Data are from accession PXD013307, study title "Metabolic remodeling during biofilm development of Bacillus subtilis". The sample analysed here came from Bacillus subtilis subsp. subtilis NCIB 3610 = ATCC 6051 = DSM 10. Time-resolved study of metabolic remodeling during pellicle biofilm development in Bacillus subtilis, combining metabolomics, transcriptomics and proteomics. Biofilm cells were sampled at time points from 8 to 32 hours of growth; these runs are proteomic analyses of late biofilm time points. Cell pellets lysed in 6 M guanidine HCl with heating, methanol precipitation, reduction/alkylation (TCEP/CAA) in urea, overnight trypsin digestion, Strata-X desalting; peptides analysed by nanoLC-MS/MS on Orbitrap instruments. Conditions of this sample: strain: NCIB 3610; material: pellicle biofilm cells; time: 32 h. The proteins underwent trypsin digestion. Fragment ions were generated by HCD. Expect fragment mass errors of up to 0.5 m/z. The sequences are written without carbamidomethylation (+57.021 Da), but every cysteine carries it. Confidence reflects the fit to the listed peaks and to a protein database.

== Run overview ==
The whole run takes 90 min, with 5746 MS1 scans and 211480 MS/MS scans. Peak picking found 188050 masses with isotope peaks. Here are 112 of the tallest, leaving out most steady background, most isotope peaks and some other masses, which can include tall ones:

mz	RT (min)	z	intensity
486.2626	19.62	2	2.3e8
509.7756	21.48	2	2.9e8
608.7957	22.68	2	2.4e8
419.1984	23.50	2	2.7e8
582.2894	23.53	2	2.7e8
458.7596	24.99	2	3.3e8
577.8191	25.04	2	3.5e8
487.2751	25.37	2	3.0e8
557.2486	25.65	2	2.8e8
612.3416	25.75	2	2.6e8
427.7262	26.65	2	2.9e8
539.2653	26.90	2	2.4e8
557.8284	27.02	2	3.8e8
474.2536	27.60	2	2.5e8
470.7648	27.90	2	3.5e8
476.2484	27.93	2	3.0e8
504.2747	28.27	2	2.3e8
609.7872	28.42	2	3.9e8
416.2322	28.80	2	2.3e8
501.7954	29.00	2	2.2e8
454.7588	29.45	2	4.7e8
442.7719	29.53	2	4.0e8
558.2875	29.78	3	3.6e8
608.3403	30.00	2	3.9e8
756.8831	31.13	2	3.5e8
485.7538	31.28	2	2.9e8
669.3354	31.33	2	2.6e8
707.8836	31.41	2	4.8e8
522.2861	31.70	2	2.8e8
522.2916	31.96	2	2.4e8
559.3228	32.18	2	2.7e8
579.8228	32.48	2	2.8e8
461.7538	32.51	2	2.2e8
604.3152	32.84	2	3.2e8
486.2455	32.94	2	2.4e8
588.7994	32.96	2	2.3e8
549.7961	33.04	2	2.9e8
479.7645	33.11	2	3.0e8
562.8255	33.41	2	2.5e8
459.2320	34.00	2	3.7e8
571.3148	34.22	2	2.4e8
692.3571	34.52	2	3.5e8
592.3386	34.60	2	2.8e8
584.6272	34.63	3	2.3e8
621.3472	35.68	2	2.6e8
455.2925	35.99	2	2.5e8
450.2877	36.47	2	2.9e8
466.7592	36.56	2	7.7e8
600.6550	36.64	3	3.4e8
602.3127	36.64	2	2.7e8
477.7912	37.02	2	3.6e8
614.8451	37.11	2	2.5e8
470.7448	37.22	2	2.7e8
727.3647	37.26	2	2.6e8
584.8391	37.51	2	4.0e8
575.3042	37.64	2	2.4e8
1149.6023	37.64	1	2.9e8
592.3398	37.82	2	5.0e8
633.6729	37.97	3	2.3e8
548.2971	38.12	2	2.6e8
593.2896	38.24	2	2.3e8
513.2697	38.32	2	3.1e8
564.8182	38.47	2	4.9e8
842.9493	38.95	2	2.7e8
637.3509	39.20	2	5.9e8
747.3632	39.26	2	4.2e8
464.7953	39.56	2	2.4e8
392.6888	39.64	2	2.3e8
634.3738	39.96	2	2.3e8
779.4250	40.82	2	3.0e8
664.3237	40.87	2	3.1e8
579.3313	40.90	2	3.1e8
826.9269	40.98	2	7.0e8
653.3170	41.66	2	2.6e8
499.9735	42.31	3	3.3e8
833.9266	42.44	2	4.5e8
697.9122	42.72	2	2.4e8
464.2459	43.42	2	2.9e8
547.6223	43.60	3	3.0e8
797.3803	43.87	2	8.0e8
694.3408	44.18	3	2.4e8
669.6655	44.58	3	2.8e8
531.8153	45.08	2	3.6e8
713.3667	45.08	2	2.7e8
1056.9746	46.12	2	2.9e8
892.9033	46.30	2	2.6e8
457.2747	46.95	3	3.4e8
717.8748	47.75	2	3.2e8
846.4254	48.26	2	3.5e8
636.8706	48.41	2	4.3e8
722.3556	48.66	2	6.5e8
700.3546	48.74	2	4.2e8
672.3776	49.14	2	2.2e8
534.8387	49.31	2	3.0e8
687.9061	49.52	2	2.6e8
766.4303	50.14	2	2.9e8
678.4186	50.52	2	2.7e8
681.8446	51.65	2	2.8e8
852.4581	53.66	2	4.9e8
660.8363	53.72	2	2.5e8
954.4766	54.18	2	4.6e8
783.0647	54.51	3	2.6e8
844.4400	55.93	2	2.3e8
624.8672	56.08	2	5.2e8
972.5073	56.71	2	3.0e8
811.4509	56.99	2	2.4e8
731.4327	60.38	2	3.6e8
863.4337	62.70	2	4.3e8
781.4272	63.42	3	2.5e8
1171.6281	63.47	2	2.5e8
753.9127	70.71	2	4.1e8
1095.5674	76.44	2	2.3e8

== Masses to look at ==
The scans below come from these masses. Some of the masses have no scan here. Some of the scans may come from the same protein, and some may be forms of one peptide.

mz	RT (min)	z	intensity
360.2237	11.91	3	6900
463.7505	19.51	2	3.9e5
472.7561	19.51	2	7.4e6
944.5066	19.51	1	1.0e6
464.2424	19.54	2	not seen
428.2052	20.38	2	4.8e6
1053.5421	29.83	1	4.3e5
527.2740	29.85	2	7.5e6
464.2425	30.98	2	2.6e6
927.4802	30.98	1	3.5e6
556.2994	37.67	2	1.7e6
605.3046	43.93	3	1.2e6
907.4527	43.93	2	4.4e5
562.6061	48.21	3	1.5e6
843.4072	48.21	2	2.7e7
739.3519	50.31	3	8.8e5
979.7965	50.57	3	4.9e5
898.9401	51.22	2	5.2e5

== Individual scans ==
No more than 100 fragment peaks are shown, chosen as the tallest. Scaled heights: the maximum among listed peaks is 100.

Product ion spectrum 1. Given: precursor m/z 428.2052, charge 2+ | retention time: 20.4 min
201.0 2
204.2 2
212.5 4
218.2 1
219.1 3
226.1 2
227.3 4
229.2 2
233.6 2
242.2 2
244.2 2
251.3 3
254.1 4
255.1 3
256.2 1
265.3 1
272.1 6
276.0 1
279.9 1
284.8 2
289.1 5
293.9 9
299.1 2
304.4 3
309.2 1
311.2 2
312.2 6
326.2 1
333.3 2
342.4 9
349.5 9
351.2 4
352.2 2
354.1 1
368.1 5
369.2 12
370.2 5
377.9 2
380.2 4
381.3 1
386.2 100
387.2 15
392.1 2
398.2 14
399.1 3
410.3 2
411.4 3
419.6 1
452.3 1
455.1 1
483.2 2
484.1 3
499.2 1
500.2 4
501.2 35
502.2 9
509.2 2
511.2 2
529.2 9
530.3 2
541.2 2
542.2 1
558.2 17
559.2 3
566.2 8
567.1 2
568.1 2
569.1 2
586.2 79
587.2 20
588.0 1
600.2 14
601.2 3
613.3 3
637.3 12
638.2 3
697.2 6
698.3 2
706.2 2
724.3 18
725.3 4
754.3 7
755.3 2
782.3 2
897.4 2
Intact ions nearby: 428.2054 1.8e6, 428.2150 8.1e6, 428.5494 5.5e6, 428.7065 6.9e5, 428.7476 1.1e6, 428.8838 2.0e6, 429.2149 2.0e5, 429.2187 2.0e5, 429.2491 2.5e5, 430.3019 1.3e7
Best match: MSAGGTGFK (99%)
Protein: Argininosuccinate lyase (argH, O34858)
Annotated peaks:
  293.9 y2 +FK
  351.2 y3 +G
  509.2 y5 +GT
  566.2 y6 +G
  637.3 y7 +A
  724.3 y8 +S
  219.1 b2 +MS
  272.1 b3-H2O
  386.2 b5-H2O
  387.2 b5-H2O iso1
  567.1 y6 iso1
  638.2 y7 iso1
  725.3 y8 iso1

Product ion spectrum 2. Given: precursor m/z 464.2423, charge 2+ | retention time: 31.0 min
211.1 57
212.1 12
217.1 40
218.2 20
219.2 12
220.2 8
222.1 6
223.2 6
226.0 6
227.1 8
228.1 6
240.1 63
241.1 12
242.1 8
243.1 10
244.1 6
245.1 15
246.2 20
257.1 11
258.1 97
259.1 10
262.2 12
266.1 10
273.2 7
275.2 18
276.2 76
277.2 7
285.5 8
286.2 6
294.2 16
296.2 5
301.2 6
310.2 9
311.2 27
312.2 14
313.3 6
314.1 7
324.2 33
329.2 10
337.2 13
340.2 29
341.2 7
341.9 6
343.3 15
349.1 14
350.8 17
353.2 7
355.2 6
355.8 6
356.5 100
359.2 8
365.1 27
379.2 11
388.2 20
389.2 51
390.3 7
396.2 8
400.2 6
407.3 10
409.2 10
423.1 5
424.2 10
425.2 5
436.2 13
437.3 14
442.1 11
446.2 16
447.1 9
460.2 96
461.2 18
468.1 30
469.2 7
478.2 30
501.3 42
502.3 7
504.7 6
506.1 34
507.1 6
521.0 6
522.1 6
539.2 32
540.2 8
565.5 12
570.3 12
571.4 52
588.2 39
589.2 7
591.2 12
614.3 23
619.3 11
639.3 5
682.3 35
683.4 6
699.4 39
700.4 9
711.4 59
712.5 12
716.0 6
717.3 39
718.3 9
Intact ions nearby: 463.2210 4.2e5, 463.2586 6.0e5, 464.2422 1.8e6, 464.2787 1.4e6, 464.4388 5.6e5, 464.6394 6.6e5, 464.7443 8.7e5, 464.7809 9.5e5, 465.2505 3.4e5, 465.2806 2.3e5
Best match: [Gln->pyro-Glu]-QVEQALEK (99%)
Protein: Argininosuccinate lyase (argH, O34858)
Annotated peaks:
  276.2 y2 +EK
  389.2 y3 +L
  460.2 y4 +A
  588.2 y5 +Q
  717.3 y6 +E
  211.1 b2 +[Gln->pyro-Glu]-QV
  340.2 b3 +E
  468.1 b4 +Q
  539.2 b5 +A
  442.1 y4-H2O
  570.3 y5-H2O
  522.1 b5-NH3
  390.3 y3 iso1
  461.2 y4 iso1
  469.2 b4 iso1
  540.2 b5 iso1
  589.2 y5 iso1
  718.3 y6 iso1

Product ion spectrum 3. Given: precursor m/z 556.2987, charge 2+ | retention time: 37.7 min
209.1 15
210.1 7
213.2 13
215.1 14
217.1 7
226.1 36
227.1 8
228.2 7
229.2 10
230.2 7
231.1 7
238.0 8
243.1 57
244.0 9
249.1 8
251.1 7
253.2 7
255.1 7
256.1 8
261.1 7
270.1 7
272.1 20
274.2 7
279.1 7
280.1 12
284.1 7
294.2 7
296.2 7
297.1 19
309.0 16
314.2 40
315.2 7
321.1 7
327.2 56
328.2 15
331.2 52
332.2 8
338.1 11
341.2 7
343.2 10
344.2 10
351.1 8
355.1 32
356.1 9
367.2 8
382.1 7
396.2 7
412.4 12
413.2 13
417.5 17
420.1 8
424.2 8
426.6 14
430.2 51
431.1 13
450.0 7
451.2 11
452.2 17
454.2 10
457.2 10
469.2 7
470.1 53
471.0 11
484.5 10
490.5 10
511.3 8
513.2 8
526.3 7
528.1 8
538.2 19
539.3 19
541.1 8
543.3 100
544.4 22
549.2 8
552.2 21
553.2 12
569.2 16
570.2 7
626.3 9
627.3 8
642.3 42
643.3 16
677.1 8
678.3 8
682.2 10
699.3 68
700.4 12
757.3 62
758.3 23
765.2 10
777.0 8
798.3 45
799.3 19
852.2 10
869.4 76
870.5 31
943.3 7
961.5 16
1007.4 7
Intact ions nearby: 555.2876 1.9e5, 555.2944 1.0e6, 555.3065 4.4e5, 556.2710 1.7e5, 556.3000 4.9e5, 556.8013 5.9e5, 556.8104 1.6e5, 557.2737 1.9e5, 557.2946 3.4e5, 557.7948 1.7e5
Best match: NQAVFTIYR (99%)
Protein: Uncharacterized protein YpmA (ypmA, P54395)
Annotated peaks:
  338.1 y2 +YR
  451.2 y3 +I
  552.2 y4 +T
  699.3 y5 +F
  798.3 y6 +V
  869.4 y7 +A
  243.1 b2 +NQ
  314.2 b3 +A
  413.2 b4 +V
  321.1 y2-NH3
  226.1 b2-NH3
  296.2 b3-H2O
  297.1 b3-NH3
  396.2 b4-NH3
  215.1 a2
  700.4 y5 iso1
  799.3 y6 iso1
  870.5 y7 iso1

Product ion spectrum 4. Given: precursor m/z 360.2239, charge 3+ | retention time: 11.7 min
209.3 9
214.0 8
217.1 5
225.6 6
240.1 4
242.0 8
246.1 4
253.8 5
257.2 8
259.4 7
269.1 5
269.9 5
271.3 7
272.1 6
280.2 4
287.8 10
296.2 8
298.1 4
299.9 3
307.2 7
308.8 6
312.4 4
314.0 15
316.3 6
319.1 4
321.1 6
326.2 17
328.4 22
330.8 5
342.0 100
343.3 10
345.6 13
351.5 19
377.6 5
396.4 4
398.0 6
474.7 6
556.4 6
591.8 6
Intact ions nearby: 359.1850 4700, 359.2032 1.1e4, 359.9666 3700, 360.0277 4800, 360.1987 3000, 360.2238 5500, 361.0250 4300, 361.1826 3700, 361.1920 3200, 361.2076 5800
Best match: unidentified

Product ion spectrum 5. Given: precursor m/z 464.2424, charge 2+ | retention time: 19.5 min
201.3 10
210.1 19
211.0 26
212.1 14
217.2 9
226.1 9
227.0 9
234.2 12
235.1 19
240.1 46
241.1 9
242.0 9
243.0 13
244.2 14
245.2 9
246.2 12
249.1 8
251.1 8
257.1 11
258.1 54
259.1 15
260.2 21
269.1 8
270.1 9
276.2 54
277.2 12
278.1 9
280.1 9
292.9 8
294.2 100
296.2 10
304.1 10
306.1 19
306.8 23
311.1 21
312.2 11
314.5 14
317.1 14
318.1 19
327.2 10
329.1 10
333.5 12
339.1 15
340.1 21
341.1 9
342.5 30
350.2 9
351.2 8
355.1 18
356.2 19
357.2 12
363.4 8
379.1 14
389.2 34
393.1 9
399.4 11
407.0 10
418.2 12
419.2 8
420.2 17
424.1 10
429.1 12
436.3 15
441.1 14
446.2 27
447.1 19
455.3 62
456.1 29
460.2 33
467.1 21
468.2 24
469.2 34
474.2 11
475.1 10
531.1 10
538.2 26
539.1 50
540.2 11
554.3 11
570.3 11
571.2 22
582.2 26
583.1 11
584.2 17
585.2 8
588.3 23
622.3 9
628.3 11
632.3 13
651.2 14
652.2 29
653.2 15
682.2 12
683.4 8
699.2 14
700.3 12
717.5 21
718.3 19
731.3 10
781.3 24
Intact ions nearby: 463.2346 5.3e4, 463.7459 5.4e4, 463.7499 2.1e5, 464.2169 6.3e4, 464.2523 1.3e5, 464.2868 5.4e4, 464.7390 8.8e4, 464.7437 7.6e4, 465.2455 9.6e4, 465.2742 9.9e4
The same precursor as scan 2, but 11 min earlier. Shared peaks include that scan's b2, b3, b4, b5, y2, y3, y4 and y5.
Best match: [Gln->pyro-Glu]-QVEQALEK (99%)
Protein: Argininosuccinate lyase (argH, O34858)
Annotated peaks:
  276.2 y2 +EK
  389.2 y3 +L
  460.2 y4 +A
  588.3 y5 +Q
  211.0 b2 +[Gln->pyro-Glu]-QV
  340.1 b3 +E
  468.2 b4 +Q
  539.1 b5 +A
  652.2 b6 +L
  781.3 b7 +E
  258.1 y2-H2O
  455.3 precursor-H2O++
  540.2 b5 iso1
  653.2 b6 iso1

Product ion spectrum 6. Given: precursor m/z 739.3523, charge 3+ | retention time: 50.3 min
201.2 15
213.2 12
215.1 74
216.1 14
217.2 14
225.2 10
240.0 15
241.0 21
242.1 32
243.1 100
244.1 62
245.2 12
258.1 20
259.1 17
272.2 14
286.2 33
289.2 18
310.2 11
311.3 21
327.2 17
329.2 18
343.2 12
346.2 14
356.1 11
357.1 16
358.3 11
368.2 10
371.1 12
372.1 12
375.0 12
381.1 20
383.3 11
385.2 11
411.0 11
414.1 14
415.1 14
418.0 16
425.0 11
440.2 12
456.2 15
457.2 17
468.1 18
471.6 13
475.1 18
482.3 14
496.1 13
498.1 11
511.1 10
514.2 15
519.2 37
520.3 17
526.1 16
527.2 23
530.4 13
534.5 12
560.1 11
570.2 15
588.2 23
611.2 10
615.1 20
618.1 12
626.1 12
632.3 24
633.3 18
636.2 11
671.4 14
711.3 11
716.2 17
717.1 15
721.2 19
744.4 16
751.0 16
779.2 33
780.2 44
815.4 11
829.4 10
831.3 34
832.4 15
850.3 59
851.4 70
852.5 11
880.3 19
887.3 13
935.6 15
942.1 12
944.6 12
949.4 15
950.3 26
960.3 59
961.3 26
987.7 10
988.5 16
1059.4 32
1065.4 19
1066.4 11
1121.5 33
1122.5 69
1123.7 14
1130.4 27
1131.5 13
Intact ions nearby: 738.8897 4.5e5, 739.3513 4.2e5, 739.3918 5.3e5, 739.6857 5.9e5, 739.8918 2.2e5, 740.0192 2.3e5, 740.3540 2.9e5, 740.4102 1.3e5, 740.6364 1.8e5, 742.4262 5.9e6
Best match: AGLSEEELQEAVESEFSHPK (99%)
Protein: Uncharacterized protein YitQ (yitQ, O06752)
Annotated peaks:
  381.1 y3 +HPK
  468.1 y4 +S
  615.1 y5 +F
  831.3 y7 +SE
  960.3 y8 +E
  1059.4 y9 +V
  1130.4 y10 +A
  751.0 y13++ +LQE
  815.4 y14++ +E
  944.6 y16++ +EE
  242.1 b3 +AGL
  329.2 b4 +S
  716.2 b7 +EEE
  829.4 b8 +L
  832.4 y7 iso1
  961.3 y8 iso1
  1131.5 y10 iso1

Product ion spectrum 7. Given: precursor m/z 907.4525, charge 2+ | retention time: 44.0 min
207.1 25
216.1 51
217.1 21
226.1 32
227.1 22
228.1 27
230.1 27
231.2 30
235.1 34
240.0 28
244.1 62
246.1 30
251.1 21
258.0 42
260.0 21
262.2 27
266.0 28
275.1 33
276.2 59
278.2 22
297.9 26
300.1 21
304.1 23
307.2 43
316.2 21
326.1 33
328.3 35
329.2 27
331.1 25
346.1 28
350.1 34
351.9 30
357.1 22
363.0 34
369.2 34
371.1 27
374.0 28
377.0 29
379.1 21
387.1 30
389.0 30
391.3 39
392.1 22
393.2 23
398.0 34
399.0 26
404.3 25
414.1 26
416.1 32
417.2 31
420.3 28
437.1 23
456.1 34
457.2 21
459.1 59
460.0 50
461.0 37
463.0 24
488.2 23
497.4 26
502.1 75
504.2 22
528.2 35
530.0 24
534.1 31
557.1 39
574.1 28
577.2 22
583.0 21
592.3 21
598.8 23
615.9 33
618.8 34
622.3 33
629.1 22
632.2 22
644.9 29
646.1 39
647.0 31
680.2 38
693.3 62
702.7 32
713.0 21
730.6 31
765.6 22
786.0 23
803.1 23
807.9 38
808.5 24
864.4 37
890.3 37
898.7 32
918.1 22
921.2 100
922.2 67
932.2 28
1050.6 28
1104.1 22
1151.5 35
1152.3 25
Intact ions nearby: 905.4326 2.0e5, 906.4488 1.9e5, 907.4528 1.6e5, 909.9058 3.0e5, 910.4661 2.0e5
Best match: QDFSNATELADYLAKK (98%)
Protein: Argininosuccinate lyase (argH, O34858)
Annotated peaks:
  275.1 y2 +KK
  346.1 y3 +A
  459.1 y4 +L
  622.3 y5 +Y
  808.5 y7 +AD
  921.2 y8 +L
  1050.6 y9 +E
  1151.5 y10 +T
  786.0 y14++
  244.1 b2 +QD
  592.3 b5 +FSN
  374.0 b3-NH3
  574.1 b5-H2O
  646.1 b6-NH3
  216.1 a2
  363.0 a3
  898.7 precursor-H2O++
  922.2 y8 iso1

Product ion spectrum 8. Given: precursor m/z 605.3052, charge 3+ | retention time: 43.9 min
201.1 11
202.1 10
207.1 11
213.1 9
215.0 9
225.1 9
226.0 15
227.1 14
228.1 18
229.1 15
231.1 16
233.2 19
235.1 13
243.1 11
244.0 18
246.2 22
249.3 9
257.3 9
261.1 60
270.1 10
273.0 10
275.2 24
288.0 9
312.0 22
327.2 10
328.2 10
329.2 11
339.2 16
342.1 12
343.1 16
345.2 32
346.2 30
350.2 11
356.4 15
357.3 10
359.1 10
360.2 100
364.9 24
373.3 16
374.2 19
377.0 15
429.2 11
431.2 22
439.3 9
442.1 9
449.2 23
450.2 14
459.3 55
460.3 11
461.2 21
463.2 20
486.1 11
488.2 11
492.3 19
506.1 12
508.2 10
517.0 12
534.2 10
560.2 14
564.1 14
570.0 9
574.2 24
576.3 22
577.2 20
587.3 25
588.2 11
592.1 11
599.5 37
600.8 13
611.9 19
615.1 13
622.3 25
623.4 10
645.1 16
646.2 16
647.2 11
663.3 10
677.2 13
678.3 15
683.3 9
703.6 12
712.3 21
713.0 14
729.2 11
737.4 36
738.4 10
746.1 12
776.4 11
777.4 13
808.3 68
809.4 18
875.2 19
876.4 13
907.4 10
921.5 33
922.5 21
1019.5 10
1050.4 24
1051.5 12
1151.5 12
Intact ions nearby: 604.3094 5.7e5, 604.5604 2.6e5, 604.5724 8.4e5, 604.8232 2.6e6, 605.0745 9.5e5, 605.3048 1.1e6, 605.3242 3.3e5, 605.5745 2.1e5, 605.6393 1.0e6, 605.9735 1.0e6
Same neutral mass as scan 7, at another charge and at about the same time. Recurring here: scan 7's b5, y2, y3, y4, y5, y7, y8 and y9.
Best match: QDFSNATELADYLAKK (99%)
Protein: Argininosuccinate lyase (argH, O34858)
Annotated peaks:
  275.2 y2 +KK
  346.2 y3 +A
  459.3 y4 +L
  622.3 y5 +Y
  737.4 y6 +D
  808.3 y7 +A
  921.5 y8 +L
  1050.4 y9 +E
  576.3 y10++ +T
  611.9 y11++ +A
  712.3 y13++ +SN
  244.0 b2 +QD
  592.1 b5 +FSN
  663.3 b6 +A
  678.3 b12++
  328.2 y3-H2O
  329.2 y3-NH3
  226.0 b2-H2O
  574.2 b5-H2O
  461.2 y8++ or b4-NH3
  599.5 precursor-H2O+++
  460.3 y4 iso1
  623.4 y5 iso1
  738.4 y6 iso1
  809.4 y7 iso1
  922.5 y8 iso1
  1051.5 y9 iso1

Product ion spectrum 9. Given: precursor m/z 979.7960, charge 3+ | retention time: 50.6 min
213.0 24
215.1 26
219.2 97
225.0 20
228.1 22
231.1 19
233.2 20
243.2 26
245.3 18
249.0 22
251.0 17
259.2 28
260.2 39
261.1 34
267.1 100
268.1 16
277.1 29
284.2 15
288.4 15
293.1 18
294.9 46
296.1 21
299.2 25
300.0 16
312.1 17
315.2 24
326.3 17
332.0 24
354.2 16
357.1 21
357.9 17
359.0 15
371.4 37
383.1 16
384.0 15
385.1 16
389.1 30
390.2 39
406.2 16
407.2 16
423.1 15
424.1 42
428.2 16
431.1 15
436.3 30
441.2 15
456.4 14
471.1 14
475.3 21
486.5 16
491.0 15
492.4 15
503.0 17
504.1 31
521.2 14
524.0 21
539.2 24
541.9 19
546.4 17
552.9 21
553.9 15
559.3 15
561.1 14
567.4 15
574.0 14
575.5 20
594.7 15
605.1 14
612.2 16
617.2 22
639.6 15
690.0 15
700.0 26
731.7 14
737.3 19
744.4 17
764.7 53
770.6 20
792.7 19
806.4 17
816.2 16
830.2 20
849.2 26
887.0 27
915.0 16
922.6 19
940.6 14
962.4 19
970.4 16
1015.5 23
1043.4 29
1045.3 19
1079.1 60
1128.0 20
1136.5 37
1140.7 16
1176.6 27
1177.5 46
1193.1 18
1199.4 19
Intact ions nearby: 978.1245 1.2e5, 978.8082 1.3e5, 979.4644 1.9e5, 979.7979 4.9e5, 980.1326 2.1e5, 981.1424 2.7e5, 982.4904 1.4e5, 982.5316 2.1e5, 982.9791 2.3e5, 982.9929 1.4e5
Best match: YMEELNAELANMPDVERENAIDELK selected as M+1 (90%) / YMEELN[Deamidated]AELANMPDVERENAIDELK (10%)
The 1 Da shift has two readings: isotope or deamidation.
Protein: Uncharacterized protein YitQ (yitQ, O06752)
Annotated peaks (top candidate):
  260.2 y2 +LK
  389.1 y3 +E
  504.1 y4 +D
  617.2 y5 +I
  764.7 y13++
  887.0 y15++ +NM
  922.6 y16++ +A
  1043.4 y18++ +EL
  1079.1 y19++ +A
  1136.5 y20++ +N
  294.9 b2 +YM
  424.1 b3 +E
  267.1 a2

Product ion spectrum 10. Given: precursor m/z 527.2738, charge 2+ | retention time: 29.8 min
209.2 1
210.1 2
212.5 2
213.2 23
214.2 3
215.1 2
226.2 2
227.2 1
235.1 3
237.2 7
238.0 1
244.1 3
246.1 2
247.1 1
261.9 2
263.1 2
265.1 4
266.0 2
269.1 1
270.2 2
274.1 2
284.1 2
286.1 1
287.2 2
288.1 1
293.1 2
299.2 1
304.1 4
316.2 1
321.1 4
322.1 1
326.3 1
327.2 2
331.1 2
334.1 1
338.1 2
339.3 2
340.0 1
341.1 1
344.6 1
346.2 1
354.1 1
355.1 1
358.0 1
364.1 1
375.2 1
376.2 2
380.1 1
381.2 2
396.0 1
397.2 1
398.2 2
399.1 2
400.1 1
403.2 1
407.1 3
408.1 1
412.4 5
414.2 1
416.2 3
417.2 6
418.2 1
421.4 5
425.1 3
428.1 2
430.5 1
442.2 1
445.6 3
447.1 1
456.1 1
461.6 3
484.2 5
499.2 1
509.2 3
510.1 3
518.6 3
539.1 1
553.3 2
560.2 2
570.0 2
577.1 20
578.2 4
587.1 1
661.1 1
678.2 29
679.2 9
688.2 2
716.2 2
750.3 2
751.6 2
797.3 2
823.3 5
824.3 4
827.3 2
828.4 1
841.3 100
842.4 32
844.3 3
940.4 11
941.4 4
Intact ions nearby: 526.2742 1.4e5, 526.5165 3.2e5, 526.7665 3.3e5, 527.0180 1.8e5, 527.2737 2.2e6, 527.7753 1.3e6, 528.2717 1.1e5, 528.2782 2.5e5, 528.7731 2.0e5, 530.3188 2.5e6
Best match: LVYTCIER (99%)
Protein: Argininosuccinate lyase (argH, O34858)
Annotated peaks:
  304.1 y2 +ER
  417.2 y3 +I
  577.1 y4 +C
  678.2 y5 +T
  841.3 y6 +Y
  940.4 y7 +V
  213.2 b2 +LV
  376.2 b3 +Y
  560.2 y4-NH3
  823.3 y6-H2O
  418.2 y3 iso1
  578.2 y4 iso1
  679.2 y5 iso1
  842.4 y6 iso1
  941.4 y7 iso1

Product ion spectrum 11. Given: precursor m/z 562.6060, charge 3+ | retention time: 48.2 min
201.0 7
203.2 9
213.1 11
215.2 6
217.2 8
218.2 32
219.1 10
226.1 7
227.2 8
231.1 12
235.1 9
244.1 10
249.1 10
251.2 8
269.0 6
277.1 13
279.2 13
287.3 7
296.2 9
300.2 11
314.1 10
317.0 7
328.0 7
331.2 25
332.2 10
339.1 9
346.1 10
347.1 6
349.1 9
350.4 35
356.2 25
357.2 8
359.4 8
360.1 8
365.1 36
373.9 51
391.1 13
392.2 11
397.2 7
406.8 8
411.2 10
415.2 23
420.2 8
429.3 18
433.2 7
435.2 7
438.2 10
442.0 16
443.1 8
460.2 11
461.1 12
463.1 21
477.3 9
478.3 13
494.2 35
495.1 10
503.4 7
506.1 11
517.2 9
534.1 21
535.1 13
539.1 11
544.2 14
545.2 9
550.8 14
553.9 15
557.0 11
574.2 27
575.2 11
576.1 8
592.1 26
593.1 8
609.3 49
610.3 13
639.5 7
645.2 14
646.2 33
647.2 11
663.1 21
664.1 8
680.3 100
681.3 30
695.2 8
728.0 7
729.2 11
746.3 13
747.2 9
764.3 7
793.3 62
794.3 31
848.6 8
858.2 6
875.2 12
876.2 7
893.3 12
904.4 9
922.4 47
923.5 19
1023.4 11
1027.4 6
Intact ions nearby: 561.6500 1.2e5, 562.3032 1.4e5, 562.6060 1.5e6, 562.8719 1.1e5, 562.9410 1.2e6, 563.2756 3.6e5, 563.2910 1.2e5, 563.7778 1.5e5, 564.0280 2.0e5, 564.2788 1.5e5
Relative to scan 7, this peptide measures about 128.09 Da lighter. The peaks in common include scan 7's b5. Moved by the same mass: scan 7's y3 to 218.2 (y2 here), y4 to 331.2 (y3 here), y5 to 494.2 (y4 here), y7 to 680.3 (y6 here), y8 to 793.3 (y7 here).
Best match: QDFSNATELADYLAK (99%)
Protein: Argininosuccinate lyase (argH, O34858)
Annotated peaks:
  218.2 y2 +AK
  331.2 y3 +L
  494.2 y4 +Y
  609.3 y5 +D
  680.3 y6 +A
  793.3 y7 +L
  397.2 y7++
  922.4 y8 +E
  1023.4 y9 +T
  391.1 b3 +QDF
  592.1 b5 +SN
  663.1 b6 +A
  764.3 b7 +T
  893.3 b8 +E
  201.0 y2-NH3
  314.1 y3-NH3
  461.1 b4-NH3
  574.2 b5-H2O
  646.2 b6-NH3
  746.3 b7-H2O
  495.1 y4 iso1
  575.2 b5-H2O iso1
  593.1 b5 iso1
  610.3 y5 iso1
  647.2 b6-NH3 iso1
  664.1 b6 iso1
  681.3 y6 iso1
  794.3 y7 iso1
  923.5 y8 iso1

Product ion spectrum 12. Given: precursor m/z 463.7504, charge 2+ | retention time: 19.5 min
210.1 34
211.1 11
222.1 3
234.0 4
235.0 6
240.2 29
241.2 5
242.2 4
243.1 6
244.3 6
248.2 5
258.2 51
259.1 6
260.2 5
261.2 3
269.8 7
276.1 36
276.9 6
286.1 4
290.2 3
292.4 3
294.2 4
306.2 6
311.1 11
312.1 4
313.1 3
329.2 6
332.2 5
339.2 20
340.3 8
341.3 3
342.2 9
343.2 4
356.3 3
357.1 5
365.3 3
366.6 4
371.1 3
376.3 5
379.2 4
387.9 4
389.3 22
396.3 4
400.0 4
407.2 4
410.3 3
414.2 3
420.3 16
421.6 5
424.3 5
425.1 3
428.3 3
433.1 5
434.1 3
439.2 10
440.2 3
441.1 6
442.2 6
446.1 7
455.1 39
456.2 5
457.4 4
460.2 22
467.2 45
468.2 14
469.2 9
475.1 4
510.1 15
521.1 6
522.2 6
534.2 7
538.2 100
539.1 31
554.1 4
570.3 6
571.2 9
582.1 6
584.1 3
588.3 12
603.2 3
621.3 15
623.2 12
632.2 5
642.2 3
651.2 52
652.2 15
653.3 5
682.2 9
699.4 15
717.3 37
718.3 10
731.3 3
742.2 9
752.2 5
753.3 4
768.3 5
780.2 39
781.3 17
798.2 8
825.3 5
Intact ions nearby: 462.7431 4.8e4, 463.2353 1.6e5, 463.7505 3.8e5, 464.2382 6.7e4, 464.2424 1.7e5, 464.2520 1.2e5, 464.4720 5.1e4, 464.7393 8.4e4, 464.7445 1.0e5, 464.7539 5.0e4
Best match: QVEQALE[Dehydrated]K (70%) / QVE[Dehydrated]QALEK (15%)
Localization is not certain.
Protein: Argininosuccinate lyase (argH, O34858)
Annotated peaks (top candidate):
  258.2 y2 +E[Dehydrated]K
  570.3 y5 +QAL
  699.4 y6 +E
  798.2 y7 +V
  780.2 b7
  240.2 y2-H2O
  210.1 b2-H2O
  339.2 b3-H2O
  467.2 b4-H2O
  538.2 b5-H2O
  329.2 a3
  455.1 precursor-H2O++
  539.1 b5-H2O iso1
  781.3 b7 iso1

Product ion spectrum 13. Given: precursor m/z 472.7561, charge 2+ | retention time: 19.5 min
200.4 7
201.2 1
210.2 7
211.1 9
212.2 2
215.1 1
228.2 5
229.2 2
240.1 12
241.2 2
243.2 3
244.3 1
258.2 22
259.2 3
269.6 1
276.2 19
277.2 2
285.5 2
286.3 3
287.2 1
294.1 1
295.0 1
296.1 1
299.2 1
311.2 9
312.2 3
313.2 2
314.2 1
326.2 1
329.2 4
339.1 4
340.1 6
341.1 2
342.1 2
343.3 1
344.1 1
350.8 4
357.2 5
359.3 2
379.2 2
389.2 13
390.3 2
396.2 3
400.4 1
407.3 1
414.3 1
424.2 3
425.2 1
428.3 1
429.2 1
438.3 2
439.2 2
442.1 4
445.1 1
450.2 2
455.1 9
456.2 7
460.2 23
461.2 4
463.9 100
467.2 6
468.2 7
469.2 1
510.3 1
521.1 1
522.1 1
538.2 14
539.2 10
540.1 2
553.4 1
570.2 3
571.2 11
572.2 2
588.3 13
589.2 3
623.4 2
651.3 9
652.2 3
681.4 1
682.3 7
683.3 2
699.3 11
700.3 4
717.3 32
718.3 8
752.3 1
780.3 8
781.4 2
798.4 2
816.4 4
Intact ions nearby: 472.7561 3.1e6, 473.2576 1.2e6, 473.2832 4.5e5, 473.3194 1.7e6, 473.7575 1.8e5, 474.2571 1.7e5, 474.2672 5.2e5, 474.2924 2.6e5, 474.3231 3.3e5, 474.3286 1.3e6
Against scan 5, this peptide measures about 17.03 Da heavier. Shared peaks include scan 5's y2, y3, y4 and y5. Shifted by that mass: scan 5's b2 to 228.2, b3 to 357.2.
Best match: QVEQALEK (99%)
Protein: Argininosuccinate lyase (argH, O34858)
Annotated peaks:
  276.2 y2 +EK
  389.2 y3 +L
  460.2 y4 +A
  588.3 y5 +Q
  717.3 y6 +E
  816.4 y7 +V
  228.2 b2 +QV
  357.2 b3 +E
  258.2 y2-H2O
  570.2 y5-H2O
  571.2 y5-NH3
  699.3 y6-H2O
  210.2 b2-H2O
  211.1 b2-NH3
  339.1 b3-H2O
  340.1 b3-NH3
  467.2 b4-H2O
  468.2 b4-NH3
  538.2 b5-H2O
  651.3 b6-H2O
  780.3 b7-H2O
  329.2 a3
  463.9 precursor-H2O++
  390.3 y3 iso1
  461.2 y4 iso1
  469.2 b4-NH3 iso1
  572.2 y5-NH3 iso1
  589.2 y5 iso1
  718.3 y6 iso1

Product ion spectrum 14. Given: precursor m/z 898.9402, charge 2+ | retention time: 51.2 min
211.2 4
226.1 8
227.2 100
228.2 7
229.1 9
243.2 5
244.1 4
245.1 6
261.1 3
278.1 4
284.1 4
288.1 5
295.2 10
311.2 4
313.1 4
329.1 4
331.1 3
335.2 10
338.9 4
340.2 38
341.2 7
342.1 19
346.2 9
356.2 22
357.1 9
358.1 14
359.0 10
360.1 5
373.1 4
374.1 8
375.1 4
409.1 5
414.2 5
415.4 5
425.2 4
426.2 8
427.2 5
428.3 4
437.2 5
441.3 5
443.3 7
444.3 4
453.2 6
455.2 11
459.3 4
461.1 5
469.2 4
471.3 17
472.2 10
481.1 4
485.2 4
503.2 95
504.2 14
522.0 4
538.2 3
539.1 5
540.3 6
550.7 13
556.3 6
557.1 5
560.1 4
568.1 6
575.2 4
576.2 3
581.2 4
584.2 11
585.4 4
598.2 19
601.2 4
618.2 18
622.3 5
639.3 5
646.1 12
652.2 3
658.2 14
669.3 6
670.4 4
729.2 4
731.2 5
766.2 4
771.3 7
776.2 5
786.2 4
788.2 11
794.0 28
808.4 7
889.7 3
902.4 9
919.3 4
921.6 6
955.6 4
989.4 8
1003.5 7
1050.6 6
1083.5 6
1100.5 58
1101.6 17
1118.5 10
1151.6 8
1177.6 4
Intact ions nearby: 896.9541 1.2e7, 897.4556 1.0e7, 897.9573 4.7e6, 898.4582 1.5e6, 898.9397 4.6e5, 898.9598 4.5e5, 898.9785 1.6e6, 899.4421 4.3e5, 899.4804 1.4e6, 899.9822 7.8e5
Relative to scan 7, this peptide measures about 17.02 Da lighter. The peaks in common include scan 7's y4, y5, y7, y8, y9 and y10. Shifted by that mass: scan 7's b2 to 227.2, b5 to 575.2.
Best match: [Gln->pyro-Glu]-QDFSNATELADYLAKK (99%)
Protein: Argininosuccinate lyase (argH, O34858)
Annotated peaks:
  459.3 y4
  622.3 y5 +Y
  808.4 y7 +AD
  921.6 y8 +L
  1050.6 y9 +E
  1151.6 y10 +T
  227.2 b2 +[Gln->pyro-Glu]-QD
  374.1 b3 +F
  461.1 b4 +S
  575.2 b5 +N
  646.1 b6 +A
  989.4 b9 +TEL
  441.3 y4-H2O
  356.2 b3-H2O
  443.3 b4-H2O
  618.2 a6
  346.2 y3 or a3

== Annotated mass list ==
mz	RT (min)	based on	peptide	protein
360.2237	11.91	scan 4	unknown	-
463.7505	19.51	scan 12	QVEQALE[Dehydrated]K (site uncertain)	argH
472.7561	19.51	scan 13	QVEQALEK	argH
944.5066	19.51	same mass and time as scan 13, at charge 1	QVEQALEK	argH
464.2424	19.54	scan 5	[Gln->pyro-Glu]-QVEQALEK	argH
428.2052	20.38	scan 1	MSAGGTGFK	argH
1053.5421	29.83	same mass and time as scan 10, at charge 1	LVYTCIER	argH
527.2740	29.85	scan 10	LVYTCIER	argH
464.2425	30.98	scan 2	[Gln->pyro-Glu]-QVEQALEK	argH
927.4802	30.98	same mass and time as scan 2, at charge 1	[Gln->pyro-Glu]-QVEQALEK	argH
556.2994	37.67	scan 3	NQAVFTIYR	ypmA
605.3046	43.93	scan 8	QDFSNATELADYLAKK	argH
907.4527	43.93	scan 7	QDFSNATELADYLAKK	argH
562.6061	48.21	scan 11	QDFSNATELADYLAK	argH
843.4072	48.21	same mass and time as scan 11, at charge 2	QDFSNATELADYLAK	argH
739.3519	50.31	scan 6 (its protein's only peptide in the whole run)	AGLSEEELQEAVESEFSHPK	yitQ (rests on one peptide)
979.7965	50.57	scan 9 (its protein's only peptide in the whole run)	YMEELNAELANMPDVERENAIDELK selected as M+1	yitQ (rests on one peptide)
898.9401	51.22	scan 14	[Gln->pyro-Glu]-QDFSNATELADYLAKK	argH

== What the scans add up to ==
- Scans 1, 2, 5, 7, 8, 10, 11, 12, 13 and 14: 5 peptides of Argininosuccinate lyase (argH, O34858). These scans cover residues 362-377, 391-398 and 435-451 of its 461 residues.
- Scans 6 and 9: 2 peptides of Uncharacterized protein YitQ (yitQ, O06752). These scans cover residues 10-34 and 47-66 of its 195 residues.